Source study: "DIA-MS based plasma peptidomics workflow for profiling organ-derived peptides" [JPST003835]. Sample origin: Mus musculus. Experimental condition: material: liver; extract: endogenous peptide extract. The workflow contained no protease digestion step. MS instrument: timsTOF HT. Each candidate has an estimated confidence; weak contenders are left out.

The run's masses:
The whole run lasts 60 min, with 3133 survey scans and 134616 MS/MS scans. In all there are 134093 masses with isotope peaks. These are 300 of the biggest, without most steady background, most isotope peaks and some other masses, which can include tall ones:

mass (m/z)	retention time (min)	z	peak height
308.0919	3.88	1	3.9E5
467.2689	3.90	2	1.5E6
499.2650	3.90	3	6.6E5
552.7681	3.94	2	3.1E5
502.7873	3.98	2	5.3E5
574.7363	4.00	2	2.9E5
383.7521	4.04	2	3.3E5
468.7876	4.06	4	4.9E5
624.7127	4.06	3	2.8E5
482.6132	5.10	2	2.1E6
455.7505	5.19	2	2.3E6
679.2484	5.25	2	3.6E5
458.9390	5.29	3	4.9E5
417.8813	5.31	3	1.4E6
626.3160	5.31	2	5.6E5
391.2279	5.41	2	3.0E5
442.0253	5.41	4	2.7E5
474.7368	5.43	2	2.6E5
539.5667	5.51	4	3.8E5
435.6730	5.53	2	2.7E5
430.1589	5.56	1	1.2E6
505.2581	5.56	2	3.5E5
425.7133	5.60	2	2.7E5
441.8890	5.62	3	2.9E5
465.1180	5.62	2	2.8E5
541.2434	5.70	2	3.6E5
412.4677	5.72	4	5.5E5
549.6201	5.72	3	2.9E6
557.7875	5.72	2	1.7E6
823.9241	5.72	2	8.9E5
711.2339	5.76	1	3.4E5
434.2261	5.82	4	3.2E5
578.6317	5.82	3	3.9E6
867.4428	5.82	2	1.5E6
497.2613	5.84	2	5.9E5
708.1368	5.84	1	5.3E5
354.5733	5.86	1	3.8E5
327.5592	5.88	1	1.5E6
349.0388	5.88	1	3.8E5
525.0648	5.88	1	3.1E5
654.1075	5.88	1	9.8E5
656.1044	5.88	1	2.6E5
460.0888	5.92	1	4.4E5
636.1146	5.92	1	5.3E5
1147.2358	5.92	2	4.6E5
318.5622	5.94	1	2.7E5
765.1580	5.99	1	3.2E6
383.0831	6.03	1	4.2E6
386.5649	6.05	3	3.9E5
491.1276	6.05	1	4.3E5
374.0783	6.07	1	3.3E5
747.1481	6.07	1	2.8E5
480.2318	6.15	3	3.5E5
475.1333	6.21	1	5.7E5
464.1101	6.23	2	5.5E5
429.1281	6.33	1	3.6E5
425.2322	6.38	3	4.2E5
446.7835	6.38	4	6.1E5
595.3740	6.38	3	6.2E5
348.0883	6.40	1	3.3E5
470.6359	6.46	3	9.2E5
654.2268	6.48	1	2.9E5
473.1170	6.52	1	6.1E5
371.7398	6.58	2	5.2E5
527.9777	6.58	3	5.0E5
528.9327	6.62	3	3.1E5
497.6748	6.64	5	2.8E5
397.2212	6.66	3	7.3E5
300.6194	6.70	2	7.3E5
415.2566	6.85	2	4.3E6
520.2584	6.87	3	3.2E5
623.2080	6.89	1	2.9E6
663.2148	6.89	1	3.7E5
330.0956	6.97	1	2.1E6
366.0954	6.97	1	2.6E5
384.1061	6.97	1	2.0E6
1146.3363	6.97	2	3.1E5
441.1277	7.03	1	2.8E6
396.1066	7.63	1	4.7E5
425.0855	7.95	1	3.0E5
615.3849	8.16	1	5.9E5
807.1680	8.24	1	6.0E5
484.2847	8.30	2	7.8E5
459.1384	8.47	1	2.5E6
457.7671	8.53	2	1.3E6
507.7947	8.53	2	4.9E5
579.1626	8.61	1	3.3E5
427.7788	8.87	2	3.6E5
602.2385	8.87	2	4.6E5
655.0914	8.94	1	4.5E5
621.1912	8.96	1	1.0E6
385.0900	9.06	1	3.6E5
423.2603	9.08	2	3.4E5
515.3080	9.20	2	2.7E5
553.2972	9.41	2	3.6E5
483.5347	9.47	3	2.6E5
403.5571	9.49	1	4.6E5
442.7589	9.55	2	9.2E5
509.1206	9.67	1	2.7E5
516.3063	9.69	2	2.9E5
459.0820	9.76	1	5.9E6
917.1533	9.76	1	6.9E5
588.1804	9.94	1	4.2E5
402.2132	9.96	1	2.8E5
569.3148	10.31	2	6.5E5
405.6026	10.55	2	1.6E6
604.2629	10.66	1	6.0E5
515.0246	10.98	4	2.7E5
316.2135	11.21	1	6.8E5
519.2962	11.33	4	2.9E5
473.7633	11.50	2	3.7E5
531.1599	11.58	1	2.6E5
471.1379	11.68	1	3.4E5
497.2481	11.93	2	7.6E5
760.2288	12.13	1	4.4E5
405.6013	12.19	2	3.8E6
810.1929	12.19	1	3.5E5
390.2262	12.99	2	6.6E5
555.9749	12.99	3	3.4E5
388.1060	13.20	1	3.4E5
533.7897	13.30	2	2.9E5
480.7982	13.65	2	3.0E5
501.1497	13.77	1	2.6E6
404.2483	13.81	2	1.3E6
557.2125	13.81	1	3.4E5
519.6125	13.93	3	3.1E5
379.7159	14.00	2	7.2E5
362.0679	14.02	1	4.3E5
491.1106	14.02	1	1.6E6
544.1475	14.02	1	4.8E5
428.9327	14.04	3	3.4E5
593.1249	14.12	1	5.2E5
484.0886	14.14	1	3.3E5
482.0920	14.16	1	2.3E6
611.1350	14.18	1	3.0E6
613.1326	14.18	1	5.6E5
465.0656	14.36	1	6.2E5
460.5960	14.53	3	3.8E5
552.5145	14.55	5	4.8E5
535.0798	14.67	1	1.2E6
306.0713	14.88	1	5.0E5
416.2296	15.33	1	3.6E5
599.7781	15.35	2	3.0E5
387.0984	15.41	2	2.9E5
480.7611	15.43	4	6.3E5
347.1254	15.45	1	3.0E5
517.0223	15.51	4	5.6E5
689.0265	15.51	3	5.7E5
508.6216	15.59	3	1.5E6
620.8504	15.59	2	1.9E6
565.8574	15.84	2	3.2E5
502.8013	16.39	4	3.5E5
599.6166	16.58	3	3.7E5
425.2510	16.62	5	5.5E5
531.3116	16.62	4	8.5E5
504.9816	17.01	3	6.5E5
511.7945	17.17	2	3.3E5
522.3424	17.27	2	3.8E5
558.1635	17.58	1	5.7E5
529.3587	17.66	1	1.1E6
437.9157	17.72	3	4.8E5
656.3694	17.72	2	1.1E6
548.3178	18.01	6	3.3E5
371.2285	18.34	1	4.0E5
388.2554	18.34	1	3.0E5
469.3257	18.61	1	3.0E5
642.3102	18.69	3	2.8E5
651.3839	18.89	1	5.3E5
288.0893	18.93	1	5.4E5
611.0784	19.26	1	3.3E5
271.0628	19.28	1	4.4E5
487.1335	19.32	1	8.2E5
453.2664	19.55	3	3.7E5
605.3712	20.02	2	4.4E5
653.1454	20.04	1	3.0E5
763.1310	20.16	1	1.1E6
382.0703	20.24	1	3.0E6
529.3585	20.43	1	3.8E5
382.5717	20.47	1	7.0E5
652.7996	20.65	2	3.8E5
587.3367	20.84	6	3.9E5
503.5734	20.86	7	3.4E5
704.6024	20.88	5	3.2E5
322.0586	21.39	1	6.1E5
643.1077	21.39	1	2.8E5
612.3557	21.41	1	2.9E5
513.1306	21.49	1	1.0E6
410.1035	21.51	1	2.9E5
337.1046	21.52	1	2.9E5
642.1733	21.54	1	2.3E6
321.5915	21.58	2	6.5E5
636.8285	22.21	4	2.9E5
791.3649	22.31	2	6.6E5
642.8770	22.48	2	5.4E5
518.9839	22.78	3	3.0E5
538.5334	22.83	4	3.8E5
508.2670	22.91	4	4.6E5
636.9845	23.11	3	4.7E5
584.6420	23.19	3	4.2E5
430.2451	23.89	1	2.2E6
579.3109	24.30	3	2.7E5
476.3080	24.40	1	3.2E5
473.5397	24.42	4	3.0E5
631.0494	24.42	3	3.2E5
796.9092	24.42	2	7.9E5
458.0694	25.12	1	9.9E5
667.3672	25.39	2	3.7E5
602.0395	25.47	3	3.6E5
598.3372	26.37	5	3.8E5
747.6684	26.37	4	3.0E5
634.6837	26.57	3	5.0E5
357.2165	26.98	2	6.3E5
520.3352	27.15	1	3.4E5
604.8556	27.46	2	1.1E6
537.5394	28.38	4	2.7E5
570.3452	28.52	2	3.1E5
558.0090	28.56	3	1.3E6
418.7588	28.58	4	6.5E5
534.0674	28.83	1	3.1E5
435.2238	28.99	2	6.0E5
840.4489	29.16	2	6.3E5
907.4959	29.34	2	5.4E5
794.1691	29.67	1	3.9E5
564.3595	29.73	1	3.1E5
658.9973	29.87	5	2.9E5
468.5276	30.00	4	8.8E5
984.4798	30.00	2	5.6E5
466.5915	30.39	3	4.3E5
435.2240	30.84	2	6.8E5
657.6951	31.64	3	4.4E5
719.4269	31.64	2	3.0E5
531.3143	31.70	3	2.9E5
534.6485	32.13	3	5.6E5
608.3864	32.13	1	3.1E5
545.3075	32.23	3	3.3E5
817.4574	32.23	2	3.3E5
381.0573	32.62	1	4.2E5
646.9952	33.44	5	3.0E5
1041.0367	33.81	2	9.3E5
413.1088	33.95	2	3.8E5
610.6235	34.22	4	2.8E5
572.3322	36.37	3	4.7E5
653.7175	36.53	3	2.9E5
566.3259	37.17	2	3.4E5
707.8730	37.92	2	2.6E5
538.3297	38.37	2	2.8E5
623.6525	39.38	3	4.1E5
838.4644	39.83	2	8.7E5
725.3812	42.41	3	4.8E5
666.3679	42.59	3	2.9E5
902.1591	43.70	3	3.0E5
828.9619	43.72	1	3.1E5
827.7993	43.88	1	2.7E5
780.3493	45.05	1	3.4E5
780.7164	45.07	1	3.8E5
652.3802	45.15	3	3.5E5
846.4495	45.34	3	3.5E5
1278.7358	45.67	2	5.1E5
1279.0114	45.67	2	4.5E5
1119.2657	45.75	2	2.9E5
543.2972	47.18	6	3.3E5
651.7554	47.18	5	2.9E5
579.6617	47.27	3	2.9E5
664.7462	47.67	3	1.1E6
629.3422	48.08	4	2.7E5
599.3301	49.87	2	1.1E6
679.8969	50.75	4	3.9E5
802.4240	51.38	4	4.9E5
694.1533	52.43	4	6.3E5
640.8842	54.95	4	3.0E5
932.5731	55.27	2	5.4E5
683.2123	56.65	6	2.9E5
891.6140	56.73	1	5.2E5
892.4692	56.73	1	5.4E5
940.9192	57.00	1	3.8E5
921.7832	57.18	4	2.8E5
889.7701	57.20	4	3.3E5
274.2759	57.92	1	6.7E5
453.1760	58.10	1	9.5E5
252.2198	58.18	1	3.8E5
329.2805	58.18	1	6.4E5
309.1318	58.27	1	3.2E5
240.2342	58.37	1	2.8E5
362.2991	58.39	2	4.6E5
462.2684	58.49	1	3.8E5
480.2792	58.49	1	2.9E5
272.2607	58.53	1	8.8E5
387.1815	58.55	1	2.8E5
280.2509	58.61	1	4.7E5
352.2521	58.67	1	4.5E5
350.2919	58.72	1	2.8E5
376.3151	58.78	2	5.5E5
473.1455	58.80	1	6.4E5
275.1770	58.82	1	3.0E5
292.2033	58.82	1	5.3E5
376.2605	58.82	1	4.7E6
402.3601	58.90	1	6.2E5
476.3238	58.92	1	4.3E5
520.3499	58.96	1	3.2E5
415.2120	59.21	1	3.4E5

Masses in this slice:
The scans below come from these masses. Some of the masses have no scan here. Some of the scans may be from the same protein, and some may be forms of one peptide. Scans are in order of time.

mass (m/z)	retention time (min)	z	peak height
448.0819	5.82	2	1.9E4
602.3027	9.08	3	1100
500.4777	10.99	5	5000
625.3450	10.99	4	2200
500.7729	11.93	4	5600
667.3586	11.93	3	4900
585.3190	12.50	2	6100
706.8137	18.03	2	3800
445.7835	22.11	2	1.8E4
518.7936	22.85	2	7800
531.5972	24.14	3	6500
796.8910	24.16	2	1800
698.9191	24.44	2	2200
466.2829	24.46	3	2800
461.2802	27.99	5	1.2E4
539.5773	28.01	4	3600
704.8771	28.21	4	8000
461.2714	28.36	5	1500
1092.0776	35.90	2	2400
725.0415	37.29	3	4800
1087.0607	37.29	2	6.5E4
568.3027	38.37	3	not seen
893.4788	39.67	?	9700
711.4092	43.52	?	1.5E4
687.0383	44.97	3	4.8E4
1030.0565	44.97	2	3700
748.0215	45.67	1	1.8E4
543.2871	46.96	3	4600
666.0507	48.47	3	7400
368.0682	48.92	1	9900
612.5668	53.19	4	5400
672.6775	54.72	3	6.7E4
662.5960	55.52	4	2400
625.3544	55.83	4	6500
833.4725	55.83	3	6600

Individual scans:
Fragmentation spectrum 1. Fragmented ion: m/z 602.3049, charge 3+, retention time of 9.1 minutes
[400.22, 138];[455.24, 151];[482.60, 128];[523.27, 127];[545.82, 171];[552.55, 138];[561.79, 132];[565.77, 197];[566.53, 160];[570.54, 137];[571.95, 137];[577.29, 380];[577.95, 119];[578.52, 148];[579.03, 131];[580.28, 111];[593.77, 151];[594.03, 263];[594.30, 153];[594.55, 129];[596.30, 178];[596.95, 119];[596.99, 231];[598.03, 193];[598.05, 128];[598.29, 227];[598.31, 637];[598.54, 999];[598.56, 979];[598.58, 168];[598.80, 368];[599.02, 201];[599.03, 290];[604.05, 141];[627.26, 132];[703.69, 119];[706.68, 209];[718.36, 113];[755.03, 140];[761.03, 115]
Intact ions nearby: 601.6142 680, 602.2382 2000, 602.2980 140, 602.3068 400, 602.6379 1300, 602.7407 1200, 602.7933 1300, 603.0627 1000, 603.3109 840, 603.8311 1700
Interpretation: none found

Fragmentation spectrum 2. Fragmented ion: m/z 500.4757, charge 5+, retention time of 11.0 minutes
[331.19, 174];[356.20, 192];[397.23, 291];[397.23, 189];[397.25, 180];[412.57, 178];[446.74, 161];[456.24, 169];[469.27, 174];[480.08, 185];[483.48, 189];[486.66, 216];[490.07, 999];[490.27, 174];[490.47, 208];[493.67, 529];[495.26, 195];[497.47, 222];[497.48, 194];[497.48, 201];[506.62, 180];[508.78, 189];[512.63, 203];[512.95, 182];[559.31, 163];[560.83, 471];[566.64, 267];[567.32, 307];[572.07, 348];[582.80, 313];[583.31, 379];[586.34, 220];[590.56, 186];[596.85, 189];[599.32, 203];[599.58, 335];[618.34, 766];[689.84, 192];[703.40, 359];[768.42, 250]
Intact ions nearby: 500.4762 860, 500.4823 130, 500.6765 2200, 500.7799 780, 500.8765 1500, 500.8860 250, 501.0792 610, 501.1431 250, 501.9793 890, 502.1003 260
Interpretation: SQKKKNSYEAVDQAKYSRLVR
Confidence: good
Alternative assignments: none
From: Mitochondrial genome maintenance exonuclease 1 (Mgme1, Q9CXC3)
Annotated peaks: y6++ = 397.23, y10+++ = 412.57, y12+++ = 469.27, y9++ = 560.83, y14+++ = 566.64, b10++ = 582.80, b10++ M+1 = 583.31, y10++ = 618.34, b12++ = 689.84, y12++ = 703.40

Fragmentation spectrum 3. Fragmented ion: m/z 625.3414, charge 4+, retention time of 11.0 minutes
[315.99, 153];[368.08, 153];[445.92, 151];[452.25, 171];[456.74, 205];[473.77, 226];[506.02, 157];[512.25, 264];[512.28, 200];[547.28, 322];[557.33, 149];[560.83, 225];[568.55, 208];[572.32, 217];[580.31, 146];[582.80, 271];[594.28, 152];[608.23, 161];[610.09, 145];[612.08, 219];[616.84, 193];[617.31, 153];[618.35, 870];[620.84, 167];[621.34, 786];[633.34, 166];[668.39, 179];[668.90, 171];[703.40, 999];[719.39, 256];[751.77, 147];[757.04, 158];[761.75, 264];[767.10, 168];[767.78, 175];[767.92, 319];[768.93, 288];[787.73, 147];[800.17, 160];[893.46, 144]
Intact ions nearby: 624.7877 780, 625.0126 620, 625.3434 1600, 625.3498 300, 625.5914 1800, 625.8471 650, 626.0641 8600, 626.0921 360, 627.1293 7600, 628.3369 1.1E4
The same neutral mass as scan 2, at another charge and at about the same time. Shared peaks include scan 2's b10++, y9++, y10++ and y12++.
Interpretation: SQKKKNSYEAVDQAKYSRLVR
Confidence: good
Alternative assignments: none
From: Mitochondrial genome maintenance exonuclease 1 (Mgme1, Q9CXC3)
Annotated peaks: y13+++ = 512.28, b9++ = 547.28, y9++ = 560.83, b10++ = 582.80, y10++ = 618.35, prec-H2O++++ = 620.84, y12++ = 703.40, y19+++ = 761.75, y13++ = 767.92

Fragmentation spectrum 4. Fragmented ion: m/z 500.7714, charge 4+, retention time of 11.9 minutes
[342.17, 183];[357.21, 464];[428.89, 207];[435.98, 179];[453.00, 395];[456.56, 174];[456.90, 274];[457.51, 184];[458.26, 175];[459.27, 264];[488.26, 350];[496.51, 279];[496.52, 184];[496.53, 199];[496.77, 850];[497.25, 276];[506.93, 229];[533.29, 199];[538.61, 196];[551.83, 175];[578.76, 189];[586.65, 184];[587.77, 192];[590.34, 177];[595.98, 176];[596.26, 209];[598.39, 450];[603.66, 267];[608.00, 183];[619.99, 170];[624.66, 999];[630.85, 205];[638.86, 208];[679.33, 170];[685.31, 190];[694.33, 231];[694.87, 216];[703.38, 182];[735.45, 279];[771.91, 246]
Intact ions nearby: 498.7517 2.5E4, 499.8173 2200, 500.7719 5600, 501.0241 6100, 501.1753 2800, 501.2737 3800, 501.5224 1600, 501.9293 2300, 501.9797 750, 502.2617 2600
Interpretation: KTEVHESYYKHLKPLQ
Confidence: good
Alternative assignments: none
From: Peroxisomal acyl-coenzyme A oxidase 1 (Acox1, Q9R0H0)
Annotated peaks: b3-NH3+ = 342.17, y3+ = 357.21, b4+ = 458.26, prec-NH3++++ = 496.51, y5+ = 598.39, y15+++ = 624.66, y10++ = 638.86, y11-NH3++ = 694.87, y11++ = 703.38, y6+ = 735.45, y12++ = 771.91

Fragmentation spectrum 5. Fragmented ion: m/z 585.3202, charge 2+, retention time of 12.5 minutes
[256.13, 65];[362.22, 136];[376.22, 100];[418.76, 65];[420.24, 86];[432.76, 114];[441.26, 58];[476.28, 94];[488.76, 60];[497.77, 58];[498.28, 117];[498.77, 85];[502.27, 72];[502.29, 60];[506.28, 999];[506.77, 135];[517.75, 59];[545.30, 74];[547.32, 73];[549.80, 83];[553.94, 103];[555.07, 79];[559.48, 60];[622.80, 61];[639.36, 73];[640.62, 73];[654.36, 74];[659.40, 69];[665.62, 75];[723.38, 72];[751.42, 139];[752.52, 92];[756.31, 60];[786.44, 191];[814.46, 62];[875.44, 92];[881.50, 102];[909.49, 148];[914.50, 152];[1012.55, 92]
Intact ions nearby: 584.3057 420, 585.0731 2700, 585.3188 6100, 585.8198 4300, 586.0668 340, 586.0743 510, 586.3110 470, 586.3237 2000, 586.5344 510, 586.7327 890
Interpretation: ASPQQRQILE
Confidence: firm
Alternative assignments: none
From: Farnesyl pyrophosphate synthase (Fdps, Q920E5)
Annotated peaks: b3+ = 256.13, y8-NH3++ = 497.77, y4+ = 502.29, y8++ = 506.28, y9++ = 549.80, internal PQQRQI = 751.42, y6+ = 786.44, a8+ = 881.50, b8+ = 909.49, y7+ = 914.50

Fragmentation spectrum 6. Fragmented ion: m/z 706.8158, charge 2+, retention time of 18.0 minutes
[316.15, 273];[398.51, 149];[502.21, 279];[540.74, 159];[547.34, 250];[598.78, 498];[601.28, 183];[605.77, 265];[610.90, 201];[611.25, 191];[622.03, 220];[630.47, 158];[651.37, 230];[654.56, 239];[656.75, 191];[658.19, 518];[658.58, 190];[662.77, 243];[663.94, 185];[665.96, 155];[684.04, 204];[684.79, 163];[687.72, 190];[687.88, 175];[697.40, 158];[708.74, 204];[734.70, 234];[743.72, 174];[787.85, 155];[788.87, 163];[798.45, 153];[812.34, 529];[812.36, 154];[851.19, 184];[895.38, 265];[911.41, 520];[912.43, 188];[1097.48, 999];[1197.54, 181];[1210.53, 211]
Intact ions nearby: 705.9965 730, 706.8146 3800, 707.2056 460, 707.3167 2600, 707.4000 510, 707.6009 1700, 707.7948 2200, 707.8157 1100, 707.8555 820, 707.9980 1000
Interpretation: SEVGEVDLEHDPS
Confidence: good
Alternative assignments: none
From: Bile acid-CoA:amino acid N-acyltransferase (Baat, Q91X34)
Annotated peaks: b3+ = 316.15, b5+ = 502.21, y11++ = 598.78, b6+ = 601.28, b11++ = 605.77, y7+ = 812.34, y8+ = 911.41, y10+ = 1097.48, b11+ = 1210.53

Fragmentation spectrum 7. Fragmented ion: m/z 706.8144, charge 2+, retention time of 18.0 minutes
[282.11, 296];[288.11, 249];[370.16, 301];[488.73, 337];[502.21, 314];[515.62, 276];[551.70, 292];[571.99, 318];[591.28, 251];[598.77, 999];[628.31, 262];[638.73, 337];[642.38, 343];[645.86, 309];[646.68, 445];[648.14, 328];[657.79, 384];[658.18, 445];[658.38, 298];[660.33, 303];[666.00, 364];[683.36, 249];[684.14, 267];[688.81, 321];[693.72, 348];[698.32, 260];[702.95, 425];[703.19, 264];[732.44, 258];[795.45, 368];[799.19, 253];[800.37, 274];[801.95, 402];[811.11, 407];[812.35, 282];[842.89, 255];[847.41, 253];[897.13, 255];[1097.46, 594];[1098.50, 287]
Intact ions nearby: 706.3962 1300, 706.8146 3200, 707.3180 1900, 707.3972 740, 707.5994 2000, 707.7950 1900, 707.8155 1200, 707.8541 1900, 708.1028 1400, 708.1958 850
Same precursor as scan 6 and at about the same time. Recurring here: scan 6's b5+, y7+, y10+ and y11++.
Interpretation: SEVGEVDLEHDPS
Confidence: good
Alternative assignments: none
From: Bile acid-CoA:amino acid N-acyltransferase (Baat, Q91X34)
Annotated peaks: b5+ = 502.21, y11++ = 598.77, y7+ = 812.35, y10+ = 1097.46

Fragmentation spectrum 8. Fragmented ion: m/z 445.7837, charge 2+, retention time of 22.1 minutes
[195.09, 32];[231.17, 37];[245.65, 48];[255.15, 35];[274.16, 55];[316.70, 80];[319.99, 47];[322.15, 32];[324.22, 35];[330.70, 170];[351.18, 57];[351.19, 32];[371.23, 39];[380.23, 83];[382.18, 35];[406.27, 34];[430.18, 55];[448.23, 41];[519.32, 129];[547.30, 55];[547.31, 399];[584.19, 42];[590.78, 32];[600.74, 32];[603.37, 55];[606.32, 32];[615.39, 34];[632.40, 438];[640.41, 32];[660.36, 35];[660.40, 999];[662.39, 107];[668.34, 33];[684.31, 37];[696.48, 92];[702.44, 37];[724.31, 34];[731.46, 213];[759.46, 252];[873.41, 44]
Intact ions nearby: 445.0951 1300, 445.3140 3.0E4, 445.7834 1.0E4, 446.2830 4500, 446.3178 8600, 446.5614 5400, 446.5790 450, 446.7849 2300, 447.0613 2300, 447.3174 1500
Interpretation: GHRPVLVL
Confidence: firm
Alternative assignments: none
From: T-complex protein 1 subunit gamma (Cct3, P80318)
Annotated peaks: b2+ = 195.09, y2+ = 231.17, b5++ = 274.16, b6++ = 330.70, b3+ = 351.19, b7-H2O++ = 371.23, b7++ = 380.23, a5+ = 519.32, b5+ = 547.31, a6+ = 632.40, b6+ = 660.40, y6+ = 696.48, a7+ = 731.46, b7+ = 759.46

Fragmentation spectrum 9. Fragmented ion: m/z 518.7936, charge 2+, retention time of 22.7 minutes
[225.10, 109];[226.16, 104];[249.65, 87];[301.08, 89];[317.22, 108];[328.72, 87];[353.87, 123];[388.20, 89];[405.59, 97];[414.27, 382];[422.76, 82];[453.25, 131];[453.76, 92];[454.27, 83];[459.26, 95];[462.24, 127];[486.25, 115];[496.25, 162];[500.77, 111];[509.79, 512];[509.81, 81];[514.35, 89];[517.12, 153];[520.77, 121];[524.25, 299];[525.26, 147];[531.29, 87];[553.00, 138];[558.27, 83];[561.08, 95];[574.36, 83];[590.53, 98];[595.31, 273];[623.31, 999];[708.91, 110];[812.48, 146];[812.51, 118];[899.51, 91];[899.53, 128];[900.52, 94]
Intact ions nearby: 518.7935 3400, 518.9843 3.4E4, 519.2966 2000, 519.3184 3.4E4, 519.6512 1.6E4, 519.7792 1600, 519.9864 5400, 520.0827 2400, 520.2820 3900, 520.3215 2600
Interpretation: HSGLEVPKGL
Confidence: firm
Alternative assignments: none
From: SPRY domain-containing protein 4 (Spryd4, Q91WK1)
Annotated peaks: b2+ = 225.10, y3+ = 317.22, y4+ = 414.27, b9++ = 453.25, a5+ = 496.25, prec-H2O++ = 509.79, b5+ = 524.25, b6+ = 623.31, y8+ = 812.48, y9+ = 899.51, y9+ M+1 = 900.52

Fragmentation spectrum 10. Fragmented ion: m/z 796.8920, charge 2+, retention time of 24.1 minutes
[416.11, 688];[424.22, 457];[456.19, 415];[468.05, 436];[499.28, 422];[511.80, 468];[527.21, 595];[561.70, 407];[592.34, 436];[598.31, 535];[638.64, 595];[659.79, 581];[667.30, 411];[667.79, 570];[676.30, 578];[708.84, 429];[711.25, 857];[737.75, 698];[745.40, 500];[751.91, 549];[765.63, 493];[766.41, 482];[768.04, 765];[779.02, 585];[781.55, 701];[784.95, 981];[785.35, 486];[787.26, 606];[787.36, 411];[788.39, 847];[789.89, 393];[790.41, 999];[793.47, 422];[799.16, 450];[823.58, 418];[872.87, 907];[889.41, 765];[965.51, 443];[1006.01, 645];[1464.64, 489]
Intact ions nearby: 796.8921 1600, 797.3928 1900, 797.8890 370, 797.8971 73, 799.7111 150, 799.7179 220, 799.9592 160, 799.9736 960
Interpretation: KLQEYFSVAAGAGDH
Confidence: good
Alternative assignments: none
From: Inosine triphosphate pyrophosphatase (Itpa, Q9D892)
Annotated peaks: y5+ = 456.19, b4+ = 499.28, y6+ = 527.21, y13-H2O++ = 667.30, y13-NH3++ = 667.79, y13++ = 676.30, prec-NH3++ = 788.39

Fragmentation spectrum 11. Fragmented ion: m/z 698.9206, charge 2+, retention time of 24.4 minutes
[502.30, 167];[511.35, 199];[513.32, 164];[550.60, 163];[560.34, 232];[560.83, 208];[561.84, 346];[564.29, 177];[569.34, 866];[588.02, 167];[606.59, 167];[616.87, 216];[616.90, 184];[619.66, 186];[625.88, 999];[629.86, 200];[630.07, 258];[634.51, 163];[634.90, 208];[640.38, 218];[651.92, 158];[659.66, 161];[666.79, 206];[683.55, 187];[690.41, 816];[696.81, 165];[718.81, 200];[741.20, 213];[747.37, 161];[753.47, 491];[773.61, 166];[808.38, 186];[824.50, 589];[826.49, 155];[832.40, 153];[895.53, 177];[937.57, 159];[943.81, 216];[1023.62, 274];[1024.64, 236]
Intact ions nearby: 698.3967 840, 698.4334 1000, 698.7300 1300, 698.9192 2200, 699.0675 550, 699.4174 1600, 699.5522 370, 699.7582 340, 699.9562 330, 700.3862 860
Interpretation: AARLVEIAAKNLQ
Confidence: firm
Alternative assignments: none
From: Peroxisomal acyl-coenzyme A oxidase 1 (Acox1, Q9R0H0)
Annotated peaks: y4+ = 502.30, b11-H2O++ = 560.34, b11-NH3++ = 560.83, b11++ = 569.34, b12-H2O++ = 616.87, b12++ = 625.88, b6+ = 640.38, prec-NH3++ = 690.41, b7+ = 753.47, b8+ = 824.50, b9+ = 895.53

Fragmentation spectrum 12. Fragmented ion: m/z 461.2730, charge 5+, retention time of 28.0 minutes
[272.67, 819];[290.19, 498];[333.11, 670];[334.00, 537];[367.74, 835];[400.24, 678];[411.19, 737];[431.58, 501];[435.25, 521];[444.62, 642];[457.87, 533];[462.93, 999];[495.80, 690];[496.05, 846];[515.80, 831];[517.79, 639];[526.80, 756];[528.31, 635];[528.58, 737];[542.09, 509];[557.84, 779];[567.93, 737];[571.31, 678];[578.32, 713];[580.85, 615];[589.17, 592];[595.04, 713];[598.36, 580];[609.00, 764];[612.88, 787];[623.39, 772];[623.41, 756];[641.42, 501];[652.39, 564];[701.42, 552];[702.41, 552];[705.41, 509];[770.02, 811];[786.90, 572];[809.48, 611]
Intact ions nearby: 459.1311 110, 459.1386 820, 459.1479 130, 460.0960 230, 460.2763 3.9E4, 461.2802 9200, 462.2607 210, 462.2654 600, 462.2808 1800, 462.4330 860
Interpretation: (+42.01)-SLSNKLTLDKLDVKGKRVVM(+15.99)
Confidence: tentative
Alternative assignments: none
From: Phosphoglycerate kinase 1 (Pgk1, P09411), if the peptide is right
Annotated peaks: prec-NH3^5 = 457.87, y10++ = 580.85, y12++ = 702.41, y6+ = 705.41, y14++ = 809.48

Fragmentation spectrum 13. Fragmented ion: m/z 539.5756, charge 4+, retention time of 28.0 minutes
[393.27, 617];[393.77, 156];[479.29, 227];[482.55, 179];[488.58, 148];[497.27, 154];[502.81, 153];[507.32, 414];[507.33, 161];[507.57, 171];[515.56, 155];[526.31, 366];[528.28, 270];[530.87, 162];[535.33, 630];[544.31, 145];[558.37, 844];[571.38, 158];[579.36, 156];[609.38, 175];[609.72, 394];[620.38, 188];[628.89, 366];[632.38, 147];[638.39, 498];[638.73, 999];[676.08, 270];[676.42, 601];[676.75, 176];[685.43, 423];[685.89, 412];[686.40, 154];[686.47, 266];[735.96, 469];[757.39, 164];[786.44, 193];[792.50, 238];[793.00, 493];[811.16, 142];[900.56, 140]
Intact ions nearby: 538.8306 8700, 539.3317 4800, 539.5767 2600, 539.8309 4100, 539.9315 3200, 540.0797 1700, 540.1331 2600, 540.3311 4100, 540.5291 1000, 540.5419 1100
Interpretation: (+42.01)-SLSNKLTLDKLDVKGKRVV
Confidence: firm
Alternative assignments: none
From: Phosphoglycerate kinase 1 (Pgk1, P09411)
Annotated peaks: y7++ = 393.27, y18++++ = 507.32, y9++ = 507.33, y18++++ M+1 = 507.57, prec-NH3++++ = 535.33, y5+ = 558.37, y10++ = 571.38, y16+++ = 609.38, y11-NH3++ = 620.38, y11++ = 628.89, y17+++ = 638.39, y17+++ M+1 = 638.73, y18+++ = 676.08, y12-H2O++ = 676.42, y12++ = 685.43, b12++ = 685.89, y6+ = 686.47, y13++ = 735.96, b7+ = 786.44, y14++ = 792.50, y8+ = 900.56

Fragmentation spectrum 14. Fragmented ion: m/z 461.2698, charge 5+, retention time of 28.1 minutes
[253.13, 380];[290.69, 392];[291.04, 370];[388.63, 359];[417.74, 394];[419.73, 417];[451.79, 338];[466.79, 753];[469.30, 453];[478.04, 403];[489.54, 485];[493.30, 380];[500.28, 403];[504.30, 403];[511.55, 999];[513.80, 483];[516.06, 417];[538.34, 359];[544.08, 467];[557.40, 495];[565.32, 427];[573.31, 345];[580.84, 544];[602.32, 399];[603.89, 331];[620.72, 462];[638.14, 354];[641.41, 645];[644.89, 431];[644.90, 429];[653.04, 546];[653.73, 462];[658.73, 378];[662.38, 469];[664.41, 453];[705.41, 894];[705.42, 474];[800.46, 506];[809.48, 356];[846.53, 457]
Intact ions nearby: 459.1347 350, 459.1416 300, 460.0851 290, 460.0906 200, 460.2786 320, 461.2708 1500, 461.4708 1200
Relative to scan 13, this peptide measures about 147.04 Da heavier. Shifted by that mass, divided by the ion's charge: scan 13's y5+ to 705.41 (y6+ here), y7++ to 466.79 (y8++ here), y9++ to 580.84 (y10++ here), y10++ to 644.89 (y11++ here), y13++ to 809.48 (y14++ here).
Interpretation: (+42.01)-SLSNKLTLDKLDVKGKRVVM(+15.99)
Confidence: good
Alternative assignments: none
From: Phosphoglycerate kinase 1 (Pgk1, P09411)
Annotated peaks: y8++ = 466.79, y10++ = 580.84, y6-CH4SO+ = 641.41, y11++ = 644.89, y6+ = 705.41, y14-H2O++ = 800.46, y14++ = 809.48

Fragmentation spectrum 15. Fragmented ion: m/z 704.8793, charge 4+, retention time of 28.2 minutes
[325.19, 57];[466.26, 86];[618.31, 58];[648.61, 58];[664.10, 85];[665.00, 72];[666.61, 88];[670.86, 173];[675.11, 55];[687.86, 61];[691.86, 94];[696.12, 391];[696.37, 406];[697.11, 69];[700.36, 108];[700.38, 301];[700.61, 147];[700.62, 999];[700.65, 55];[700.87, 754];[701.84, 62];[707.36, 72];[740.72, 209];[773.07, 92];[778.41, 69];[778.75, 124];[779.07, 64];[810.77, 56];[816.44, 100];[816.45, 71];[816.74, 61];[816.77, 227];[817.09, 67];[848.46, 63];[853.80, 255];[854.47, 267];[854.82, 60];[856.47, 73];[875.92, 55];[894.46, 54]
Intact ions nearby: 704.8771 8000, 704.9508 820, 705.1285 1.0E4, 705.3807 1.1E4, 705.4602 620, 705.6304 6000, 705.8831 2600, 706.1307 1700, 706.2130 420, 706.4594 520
Interpretation: EQIILTKQLEAEREKMLEKGSQNT
Confidence: tentative
Alternative assignments: RQAFNATAVVRHM(+15.99)RRLQLGSSLDSS [speculative]
The evidence is split between these peptides.
From: Protein PET117 homolog, mitochondrial (Pet117, P0DJF2), if the peptide is right
Annotated peaks under the best match: b4-H2O+ = 466.26, prec-H2O++++ = 700.38, prec-NH3++++ = 700.62, prec-NH3++++ M+1 = 700.87, y19+++ = 740.72, y20+++ = 778.41, y20+++ M+1 = 778.75, y22+++ = 853.80

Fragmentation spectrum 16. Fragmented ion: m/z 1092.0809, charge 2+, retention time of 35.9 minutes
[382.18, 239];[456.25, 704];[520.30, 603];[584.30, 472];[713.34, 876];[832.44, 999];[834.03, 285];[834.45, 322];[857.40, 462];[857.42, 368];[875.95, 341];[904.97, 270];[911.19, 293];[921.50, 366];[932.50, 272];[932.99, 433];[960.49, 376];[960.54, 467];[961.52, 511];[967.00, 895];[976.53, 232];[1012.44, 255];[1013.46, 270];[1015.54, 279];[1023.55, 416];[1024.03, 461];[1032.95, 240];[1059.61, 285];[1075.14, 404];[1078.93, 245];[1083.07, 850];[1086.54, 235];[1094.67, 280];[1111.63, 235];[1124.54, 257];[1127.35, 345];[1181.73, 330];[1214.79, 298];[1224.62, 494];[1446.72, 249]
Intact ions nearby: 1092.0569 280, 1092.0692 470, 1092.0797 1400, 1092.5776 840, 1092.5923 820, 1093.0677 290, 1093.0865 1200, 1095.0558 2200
Interpretation: DVQLQESGPGLVKPSQSLSLT
Confidence: firm
Alternative assignments: none
From: Ig heavy chain V region MOPC 315 (P01822) (or a close relative)
Annotated peaks: b4+ = 456.25, y5+ = 520.30, b5+ = 584.30, b6+ = 713.34, y8+ = 832.44, b8+ = 857.40, b17++ = 875.95, b18++ = 932.50, y9+ = 960.54, b19-H2O++ = 967.00, y19-NH3++ = 976.53, b20-H2O++ = 1023.55, b20-NH3++ = 1024.03, y10+ = 1059.61, prec-H2O++ = 1083.07, b11+ = 1124.54

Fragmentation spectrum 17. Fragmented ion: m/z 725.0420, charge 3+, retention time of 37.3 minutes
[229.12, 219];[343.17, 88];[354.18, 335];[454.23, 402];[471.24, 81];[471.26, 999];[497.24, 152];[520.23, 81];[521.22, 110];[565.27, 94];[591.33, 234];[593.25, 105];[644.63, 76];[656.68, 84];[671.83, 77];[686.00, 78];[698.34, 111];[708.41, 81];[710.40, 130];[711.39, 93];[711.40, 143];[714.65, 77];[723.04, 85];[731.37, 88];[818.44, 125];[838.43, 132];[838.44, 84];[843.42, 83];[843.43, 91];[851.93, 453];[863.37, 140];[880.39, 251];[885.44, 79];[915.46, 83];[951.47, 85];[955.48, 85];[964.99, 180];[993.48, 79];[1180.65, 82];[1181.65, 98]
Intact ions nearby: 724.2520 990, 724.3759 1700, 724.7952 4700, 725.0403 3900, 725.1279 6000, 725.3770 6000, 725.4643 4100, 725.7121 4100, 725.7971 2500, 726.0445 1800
Interpretation: GMVSYLNDLPSQRIQPQQV
Confidence: good
Alternative assignments: none
From: Peroxisomal acyl-coenzyme A oxidase 1 (Acox1, Q9R0H0)
Annotated peaks: y2-NH3+ = 229.12, internal QPQ = 354.18, y4-NH3+ = 454.23, y4+ = 471.26, b5-H2O+ = 520.23, internal PSQRIQ = 710.40, b13++ = 731.37, y14++ = 818.44, b15-NH3++ = 843.42, b15++ = 851.93, b8-NH3+ = 863.37, b8+ = 880.39, b17-H2O++ = 955.48, b9+ = 993.48, y10+ = 1180.65, y10+ M+1 = 1181.65

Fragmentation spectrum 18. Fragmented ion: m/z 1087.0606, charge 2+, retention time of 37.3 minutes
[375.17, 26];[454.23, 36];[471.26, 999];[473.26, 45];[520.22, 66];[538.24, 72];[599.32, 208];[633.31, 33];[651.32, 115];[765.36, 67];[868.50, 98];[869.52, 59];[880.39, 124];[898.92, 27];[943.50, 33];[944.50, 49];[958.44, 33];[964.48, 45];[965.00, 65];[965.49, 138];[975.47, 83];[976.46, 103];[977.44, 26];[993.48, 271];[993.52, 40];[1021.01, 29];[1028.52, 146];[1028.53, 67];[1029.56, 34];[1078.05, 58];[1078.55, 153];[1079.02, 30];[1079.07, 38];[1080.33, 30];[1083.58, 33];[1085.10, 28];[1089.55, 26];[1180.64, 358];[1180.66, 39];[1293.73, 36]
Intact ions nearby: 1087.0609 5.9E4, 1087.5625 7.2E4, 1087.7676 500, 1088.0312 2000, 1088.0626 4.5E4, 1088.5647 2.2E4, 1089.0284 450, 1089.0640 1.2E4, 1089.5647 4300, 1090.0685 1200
The same neutral mass as scan 17, in a different charge state and at about the same time. Recurring here: scan 17's b8+, b9+, y4+ and y10+.
Interpretation: GMVSYLNDLPSQRIQPQQV
Confidence: firm
Alternative assignments: none
From: Peroxisomal acyl-coenzyme A oxidase 1 (Acox1, Q9R0H0)
Annotated peaks: b4+ = 375.17, y4-NH3+ = 454.23, y4+ = 471.26, b5-H2O+ = 520.22, b5+ = 538.24, y5+ = 599.32, b6-H2O+ = 633.31, b6+ = 651.32, b7+ = 765.36, y7+ = 868.50, b8+ = 880.39, y16++ = 943.50, b17++ = 964.48, b9-H2O+ = 975.47, b9-NH3+ = 976.46, b9+ = 993.48, b18++ = 1028.52, prec-H2O++ = 1078.05, prec-NH3++ = 1078.55, y9+ = 1083.58, y10+ = 1180.64, y11+ = 1293.73

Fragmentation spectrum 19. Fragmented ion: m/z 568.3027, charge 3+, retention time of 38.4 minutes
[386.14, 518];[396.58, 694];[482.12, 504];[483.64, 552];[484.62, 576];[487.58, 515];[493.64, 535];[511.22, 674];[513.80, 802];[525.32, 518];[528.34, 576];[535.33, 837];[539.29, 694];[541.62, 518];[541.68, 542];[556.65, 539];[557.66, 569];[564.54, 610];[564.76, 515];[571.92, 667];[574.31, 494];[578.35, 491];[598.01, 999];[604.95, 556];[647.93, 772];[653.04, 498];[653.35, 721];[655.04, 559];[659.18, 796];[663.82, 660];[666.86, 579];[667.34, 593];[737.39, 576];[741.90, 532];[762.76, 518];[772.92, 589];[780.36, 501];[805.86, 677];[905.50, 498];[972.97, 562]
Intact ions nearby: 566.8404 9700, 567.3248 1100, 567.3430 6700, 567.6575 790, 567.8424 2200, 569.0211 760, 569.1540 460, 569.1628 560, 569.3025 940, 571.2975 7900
Interpretation: GTNVM(+15.99)DVHLLILHPQ
Confidence: tentative
Alternative assignments: none
From: Glycerate kinase (Glyctk, Q8QZY2), if the peptide is right
Annotated peaks: y9++ = 535.33, b12-NH3++ = 653.35, y13++ = 772.92

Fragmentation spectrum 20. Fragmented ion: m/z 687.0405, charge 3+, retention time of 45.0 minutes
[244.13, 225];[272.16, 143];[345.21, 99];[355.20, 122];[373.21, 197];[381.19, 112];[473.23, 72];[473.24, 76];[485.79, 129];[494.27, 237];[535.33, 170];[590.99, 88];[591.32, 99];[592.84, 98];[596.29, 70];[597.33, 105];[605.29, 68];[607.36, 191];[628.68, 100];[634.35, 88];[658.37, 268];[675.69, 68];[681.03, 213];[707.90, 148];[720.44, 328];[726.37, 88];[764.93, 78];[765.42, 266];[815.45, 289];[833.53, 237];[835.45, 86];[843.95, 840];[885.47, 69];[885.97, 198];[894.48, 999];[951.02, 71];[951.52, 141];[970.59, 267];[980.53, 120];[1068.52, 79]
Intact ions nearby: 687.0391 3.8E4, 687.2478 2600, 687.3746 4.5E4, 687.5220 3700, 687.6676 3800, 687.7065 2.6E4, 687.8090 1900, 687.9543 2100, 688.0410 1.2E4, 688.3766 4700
Interpretation: TGLTGTNVMDVHLLILHPQ
Confidence: firm
Alternative assignments: none
From: Glycerate kinase (Glyctk, Q8QZY2)
Annotated peaks: y2+ = 244.13, b3+ = 272.16, a4+ = 345.21, b4-H2O+ = 355.20, b4+ = 373.21, y3+ = 381.19, y8++ = 485.79, y4+ = 494.27, y9++ = 535.33, y10++ = 592.84, b12-NH3++ = 605.29, y5+ = 607.36, y17+++ = 634.35, y11++ = 658.37, prec-H2O+++ = 681.03, y12++ = 707.90, y6+ = 720.44, b8-H2O+ = 726.37, y13++ = 764.93, y14++ = 815.45, y7+ = 833.53, y15-NH3++ = 835.45, y15++ = 843.95, y16-H2O++ = 885.47, y16-NH3++ = 885.97, y16++ = 894.48, y17++ = 951.02, y17++ M+1 = 951.52, y8+ = 970.59

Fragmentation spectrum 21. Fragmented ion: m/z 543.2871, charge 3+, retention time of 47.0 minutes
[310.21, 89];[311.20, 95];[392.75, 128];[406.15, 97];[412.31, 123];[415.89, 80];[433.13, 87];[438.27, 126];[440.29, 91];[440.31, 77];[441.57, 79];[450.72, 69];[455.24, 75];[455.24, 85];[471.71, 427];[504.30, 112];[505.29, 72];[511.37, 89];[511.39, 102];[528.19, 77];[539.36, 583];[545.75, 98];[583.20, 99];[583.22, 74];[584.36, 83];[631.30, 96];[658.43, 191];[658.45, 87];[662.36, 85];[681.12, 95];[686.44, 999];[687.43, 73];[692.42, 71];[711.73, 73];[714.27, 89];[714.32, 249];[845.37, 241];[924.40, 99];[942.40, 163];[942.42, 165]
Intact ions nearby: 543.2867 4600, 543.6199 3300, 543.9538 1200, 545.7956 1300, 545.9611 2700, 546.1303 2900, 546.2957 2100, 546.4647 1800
Interpretation: GRLLVFPMDGSHWL
Confidence: good
Alternative assignments: none
From: UDP-glucuronosyltransferase 1A1 (Ugt1a1, Q63886)
Annotated peaks: b4+ = 440.29, y3+ = 455.24, y8++ = 471.71, a5+ = 511.37, b5+ = 539.36, a6+ = 658.45, b6+ = 686.44, y6+ = 714.32, y7+ = 845.37, y8-H2O+ = 924.40, y8+ = 942.42

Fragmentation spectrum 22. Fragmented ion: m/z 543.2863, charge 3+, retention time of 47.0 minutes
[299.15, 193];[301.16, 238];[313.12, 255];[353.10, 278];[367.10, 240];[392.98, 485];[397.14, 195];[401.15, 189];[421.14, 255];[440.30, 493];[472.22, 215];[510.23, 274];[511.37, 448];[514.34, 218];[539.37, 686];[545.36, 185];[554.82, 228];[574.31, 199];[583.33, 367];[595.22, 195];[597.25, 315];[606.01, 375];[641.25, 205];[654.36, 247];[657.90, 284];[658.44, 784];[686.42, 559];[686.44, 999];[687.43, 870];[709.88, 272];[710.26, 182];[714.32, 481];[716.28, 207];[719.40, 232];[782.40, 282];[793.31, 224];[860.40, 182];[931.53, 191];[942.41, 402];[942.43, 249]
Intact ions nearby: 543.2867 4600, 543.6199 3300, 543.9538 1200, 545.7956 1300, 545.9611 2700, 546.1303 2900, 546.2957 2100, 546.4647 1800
Same precursor as scan 21 and at about the same time. Shared peaks include scan 21's b4+, b5+, b6+, y6+ and y8+.
Interpretation: GRLLVFPMDGSHWL
Confidence: good
Alternative assignments: none
From: UDP-glucuronosyltransferase 1A1 (Ugt1a1, Q63886)
Annotated peaks: internal PMDG = 401.15, b4+ = 440.30, a5+ = 511.37, b5+ = 539.37, a6+ = 658.44, b6+ = 686.44, y6+ = 714.32, y8+ = 942.41

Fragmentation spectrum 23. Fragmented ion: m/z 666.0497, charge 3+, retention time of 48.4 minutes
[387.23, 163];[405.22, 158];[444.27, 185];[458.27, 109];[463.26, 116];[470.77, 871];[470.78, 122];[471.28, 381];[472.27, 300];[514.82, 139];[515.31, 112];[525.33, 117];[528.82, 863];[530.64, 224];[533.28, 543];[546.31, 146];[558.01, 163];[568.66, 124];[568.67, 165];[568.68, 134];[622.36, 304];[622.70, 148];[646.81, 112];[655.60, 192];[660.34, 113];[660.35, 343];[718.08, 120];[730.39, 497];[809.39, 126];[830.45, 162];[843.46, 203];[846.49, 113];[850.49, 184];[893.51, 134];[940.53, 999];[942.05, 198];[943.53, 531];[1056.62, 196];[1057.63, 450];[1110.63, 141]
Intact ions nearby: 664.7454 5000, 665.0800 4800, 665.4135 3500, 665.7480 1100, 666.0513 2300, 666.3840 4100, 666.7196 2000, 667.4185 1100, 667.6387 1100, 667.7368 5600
Interpretation: LPSPQHILGLPIGQHIYL
Confidence: good
Alternative assignments: none
From: NADH-cytochrome b5 reductase 3 (Cyb5r3, Q9DCN2)
Annotated peaks: b7++ = 387.23, b9-H2O++ = 463.26, y8++ = 470.77, b9++ = 472.27, b10++ = 528.82, internal PIGQH = 533.28, b6+ = 660.34, y6+ = 730.39, y7+ = 843.46, y16++ = 893.51, y8+ = 940.53, b9+ = 943.53, b10+ = 1056.62, y10+ = 1110.63

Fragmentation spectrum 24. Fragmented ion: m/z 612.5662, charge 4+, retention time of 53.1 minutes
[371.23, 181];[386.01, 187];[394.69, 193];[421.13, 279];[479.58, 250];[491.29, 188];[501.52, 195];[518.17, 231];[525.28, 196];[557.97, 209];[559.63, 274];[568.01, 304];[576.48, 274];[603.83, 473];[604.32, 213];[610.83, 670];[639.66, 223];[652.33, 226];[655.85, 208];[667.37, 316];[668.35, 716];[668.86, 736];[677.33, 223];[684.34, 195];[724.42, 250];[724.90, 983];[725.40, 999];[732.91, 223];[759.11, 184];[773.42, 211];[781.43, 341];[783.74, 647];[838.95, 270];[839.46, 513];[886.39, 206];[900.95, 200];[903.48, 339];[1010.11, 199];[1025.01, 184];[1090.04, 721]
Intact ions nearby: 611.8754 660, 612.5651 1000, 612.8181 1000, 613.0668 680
Interpretation: VGLEDEQDLLEDLDRALKAAHP
Confidence: good
Alternative assignments: none
From: Cystathionine gamma-lyase (Cth, Q8VCN5)
Annotated peaks: y15+++ = 559.63, y11++ = 603.83, y12++ = 668.35, y12++ M+1 = 668.86, y13++ = 724.90, y13++ M+1 = 725.40, y14++ = 781.43, y15++ = 838.95, y15++ M+1 = 839.46, b8+ = 886.39, y18++ = 1025.01

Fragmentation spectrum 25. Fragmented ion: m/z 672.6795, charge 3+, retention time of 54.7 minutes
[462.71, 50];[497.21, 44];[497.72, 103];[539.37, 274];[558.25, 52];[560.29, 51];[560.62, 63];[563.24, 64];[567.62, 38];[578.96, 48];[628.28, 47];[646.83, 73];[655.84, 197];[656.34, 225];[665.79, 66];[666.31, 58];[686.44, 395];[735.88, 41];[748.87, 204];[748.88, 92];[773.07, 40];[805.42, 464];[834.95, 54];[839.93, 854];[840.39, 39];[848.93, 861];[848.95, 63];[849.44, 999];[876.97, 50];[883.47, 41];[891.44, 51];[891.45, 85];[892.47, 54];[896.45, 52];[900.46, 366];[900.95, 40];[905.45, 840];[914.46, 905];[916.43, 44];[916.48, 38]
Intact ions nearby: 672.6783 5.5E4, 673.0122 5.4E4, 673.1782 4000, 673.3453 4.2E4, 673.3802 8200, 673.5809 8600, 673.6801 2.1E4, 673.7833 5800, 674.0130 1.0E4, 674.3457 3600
Compared with scan 21, the neutral mass is about 388.18 Da heavier. Shared peaks include that scan's b5+ and b6+. Shifted by that mass, divided by the ion's charge: that scan's y8++ to 665.79 (y12++ here).
Interpretation: GRLLVFPMDGSHWLSMLG
Confidence: good
Alternative assignments: none
From: UDP-glucuronosyltransferase 1A1 (Ugt1a1, Q63886)
Annotated peaks: b5+ = 539.37, b12-H2O++ = 646.83, b12++ = 655.84, b12++ M+1 = 656.34, y12++ = 665.79, b6+ = 686.44, b13++ = 748.87, b14++ = 805.42, b15-H2O++ = 839.93, b15++ = 848.93, b15++ M+1 = 849.44, b16-H2O++ = 905.45, b16++ = 914.46

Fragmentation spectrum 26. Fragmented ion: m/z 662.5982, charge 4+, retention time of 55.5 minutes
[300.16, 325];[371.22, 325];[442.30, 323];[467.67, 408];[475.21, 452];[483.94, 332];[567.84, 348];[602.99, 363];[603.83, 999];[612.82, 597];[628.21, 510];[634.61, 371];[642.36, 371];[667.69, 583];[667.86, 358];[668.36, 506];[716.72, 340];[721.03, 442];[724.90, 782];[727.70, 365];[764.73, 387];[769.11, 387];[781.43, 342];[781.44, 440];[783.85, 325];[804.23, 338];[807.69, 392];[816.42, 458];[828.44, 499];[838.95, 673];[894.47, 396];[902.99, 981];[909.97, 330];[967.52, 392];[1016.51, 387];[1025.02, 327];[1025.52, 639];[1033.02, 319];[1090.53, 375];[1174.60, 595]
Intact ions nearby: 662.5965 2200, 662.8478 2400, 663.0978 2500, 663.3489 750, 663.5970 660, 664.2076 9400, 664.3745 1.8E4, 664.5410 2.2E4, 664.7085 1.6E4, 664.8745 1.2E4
Against scan 24, this peptide measures about 200.13 Da heavier. Recurring here: that scan's y11++, y12++, y13++, y14++, y15++ and y18++.
Interpretation: LSVGLEDEQDLLEDLDRALKAAHP
Confidence: good
Alternative assignments: none
From: Cystathionine gamma-lyase (Cth, Q8VCN5)
Annotated peaks: internal GLE = 300.16, y11++ = 603.83, y12++ = 668.36, y13++ = 724.90, y14++ = 781.44, y22+++ = 816.42, y15++ = 838.95, y16-NH3++ = 894.47, y16++ = 902.99, y17++ = 967.52, y18-NH3++ = 1016.51, y18++ = 1025.02, y18++ M+1 = 1025.52, y21++ = 1174.60

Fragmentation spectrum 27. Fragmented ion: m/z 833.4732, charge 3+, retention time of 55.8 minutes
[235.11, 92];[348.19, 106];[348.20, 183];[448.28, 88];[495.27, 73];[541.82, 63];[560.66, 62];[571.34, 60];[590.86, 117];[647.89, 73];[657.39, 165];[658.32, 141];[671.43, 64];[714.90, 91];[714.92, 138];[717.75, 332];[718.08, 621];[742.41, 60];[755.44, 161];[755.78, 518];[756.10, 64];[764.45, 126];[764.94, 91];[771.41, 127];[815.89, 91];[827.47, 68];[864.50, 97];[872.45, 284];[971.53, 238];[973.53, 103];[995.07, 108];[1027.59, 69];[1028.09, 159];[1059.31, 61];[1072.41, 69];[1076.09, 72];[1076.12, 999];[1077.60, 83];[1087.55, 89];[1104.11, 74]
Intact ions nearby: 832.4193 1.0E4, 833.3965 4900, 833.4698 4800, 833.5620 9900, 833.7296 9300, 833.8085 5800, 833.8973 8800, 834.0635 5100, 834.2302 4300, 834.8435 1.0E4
Interpretation: SFLPGFLRVPKWVVTLYNSKF
Confidence: good
Alternative assignments: none
From: Dehydrogenase/reductase SDR family member 1 (Dhrs1, Q99L04)
Annotated peaks: b2+ = 235.11, b3+ = 348.19, internal PGFLR = 571.34, y5+ = 658.32, b12++ = 714.92, y18+++ = 717.75, y18+++ M+1 = 718.08, b13-H2O++ = 755.44, b13++ = 764.45, y6+ = 771.41, prec-H2O+++ = 827.47, b15++ = 864.50, y7+ = 872.45, y8+ = 971.53, y17++ = 1027.59, y17++ M+1 = 1028.09, y18++ = 1076.12

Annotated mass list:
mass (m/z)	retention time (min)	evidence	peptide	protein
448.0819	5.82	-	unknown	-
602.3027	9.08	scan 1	unknown	-
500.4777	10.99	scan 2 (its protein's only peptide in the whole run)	SQKKKNSYEAVDQAKYSRLVR	Mgme1 (rests on one peptide)
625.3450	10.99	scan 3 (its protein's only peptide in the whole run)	SQKKKNSYEAVDQAKYSRLVR	Mgme1 (rests on one peptide)
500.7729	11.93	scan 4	KTEVHESYYKHLKPLQ	Acox1
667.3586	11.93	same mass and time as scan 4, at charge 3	KTEVHESYYKHLKPLQ	Acox1
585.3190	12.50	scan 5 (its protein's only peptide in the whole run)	ASPQQRQILE	Fdps (rests on one peptide)
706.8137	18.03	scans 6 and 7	SEVGEVDLEHDPS	Baat
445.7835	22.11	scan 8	GHRPVLVL	Cct3
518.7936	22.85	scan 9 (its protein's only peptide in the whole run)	HSGLEVPKGL	Spryd4 (rests on one peptide)
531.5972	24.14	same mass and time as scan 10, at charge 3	KLQEYFSVAAGAGDH	Itpa
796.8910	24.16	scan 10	KLQEYFSVAAGAGDH	Itpa
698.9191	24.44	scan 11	AARLVEIAAKNLQ	Acox1
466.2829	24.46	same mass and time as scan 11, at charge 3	AARLVEIAAKNLQ	Acox1
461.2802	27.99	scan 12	(+42.01)-SLSNKLTLDKLDVKGKRVVM(+15.99) (uncertain)	Pgk1, if the peptide is right
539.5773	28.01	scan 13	(+42.01)-SLSNKLTLDKLDVKGKRVV	Pgk1
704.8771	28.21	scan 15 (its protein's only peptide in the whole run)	EQIILTKQLEAEREKMLEKGSQNT (uncertain)	Pet117, if the peptide is right (rests on one peptide)
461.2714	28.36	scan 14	(+42.01)-SLSNKLTLDKLDVKGKRVVM(+15.99)	Pgk1
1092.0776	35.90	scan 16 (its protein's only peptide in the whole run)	DVQLQESGPGLVKPSQSLSLT	Ig heavy chain V region MOPC 315 (P01822) (or a close relative) (rests on one peptide)
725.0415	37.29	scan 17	GMVSYLNDLPSQRIQPQQV	Acox1
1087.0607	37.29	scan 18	GMVSYLNDLPSQRIQPQQV	Acox1
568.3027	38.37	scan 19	GTNVM(+15.99)DVHLLILHPQ (only a guess)	Glyctk, if the peptide is right
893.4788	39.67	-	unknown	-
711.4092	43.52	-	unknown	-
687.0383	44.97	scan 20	TGLTGTNVMDVHLLILHPQ	Glyctk
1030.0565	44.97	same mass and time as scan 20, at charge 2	TGLTGTNVMDVHLLILHPQ	Glyctk
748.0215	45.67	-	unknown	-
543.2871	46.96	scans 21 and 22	GRLLVFPMDGSHWL	Ugt1a1
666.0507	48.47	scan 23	LPSPQHILGLPIGQHIYL	Cyb5r3
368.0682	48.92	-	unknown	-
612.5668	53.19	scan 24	VGLEDEQDLLEDLDRALKAAHP	Cth
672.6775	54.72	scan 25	GRLLVFPMDGSHWLSMLG	Ugt1a1
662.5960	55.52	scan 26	LSVGLEDEQDLLEDLDRALKAAHP	Cth
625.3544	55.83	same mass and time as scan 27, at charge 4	SFLPGFLRVPKWVVTLYNSKF	Dhrs1
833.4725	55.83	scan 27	SFLPGFLRVPKWVVTLYNSKF	Dhrs1

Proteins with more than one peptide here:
- Scans 4, 11, 17 and 18: 3 peptides of Peroxisomal acyl-coenzyme A oxidase 1 (Acox1, Q9R0H0). These scans cover residues 450-468, 491-503 and 643-658 of its 661 residues.
- Scans 13 and 14: 2 peptides of Phosphoglycerate kinase 1 (Pgk1, P09411). These scans cover residues 2-21 of its 417 residues. Scan 12 may belong here too.
- Scans 21, 22 and 25: 2 peptides of UDP-glucuronosyltransferase 1A1 (Ugt1a1, Q63886). These scans cover residues 30-47 of its 535 residues.
- Scans 24 and 26: 2 peptides of Cystathionine gamma-lyase (Cth, Q8VCN5). These scans cover residues 375-398 of its 398 residues.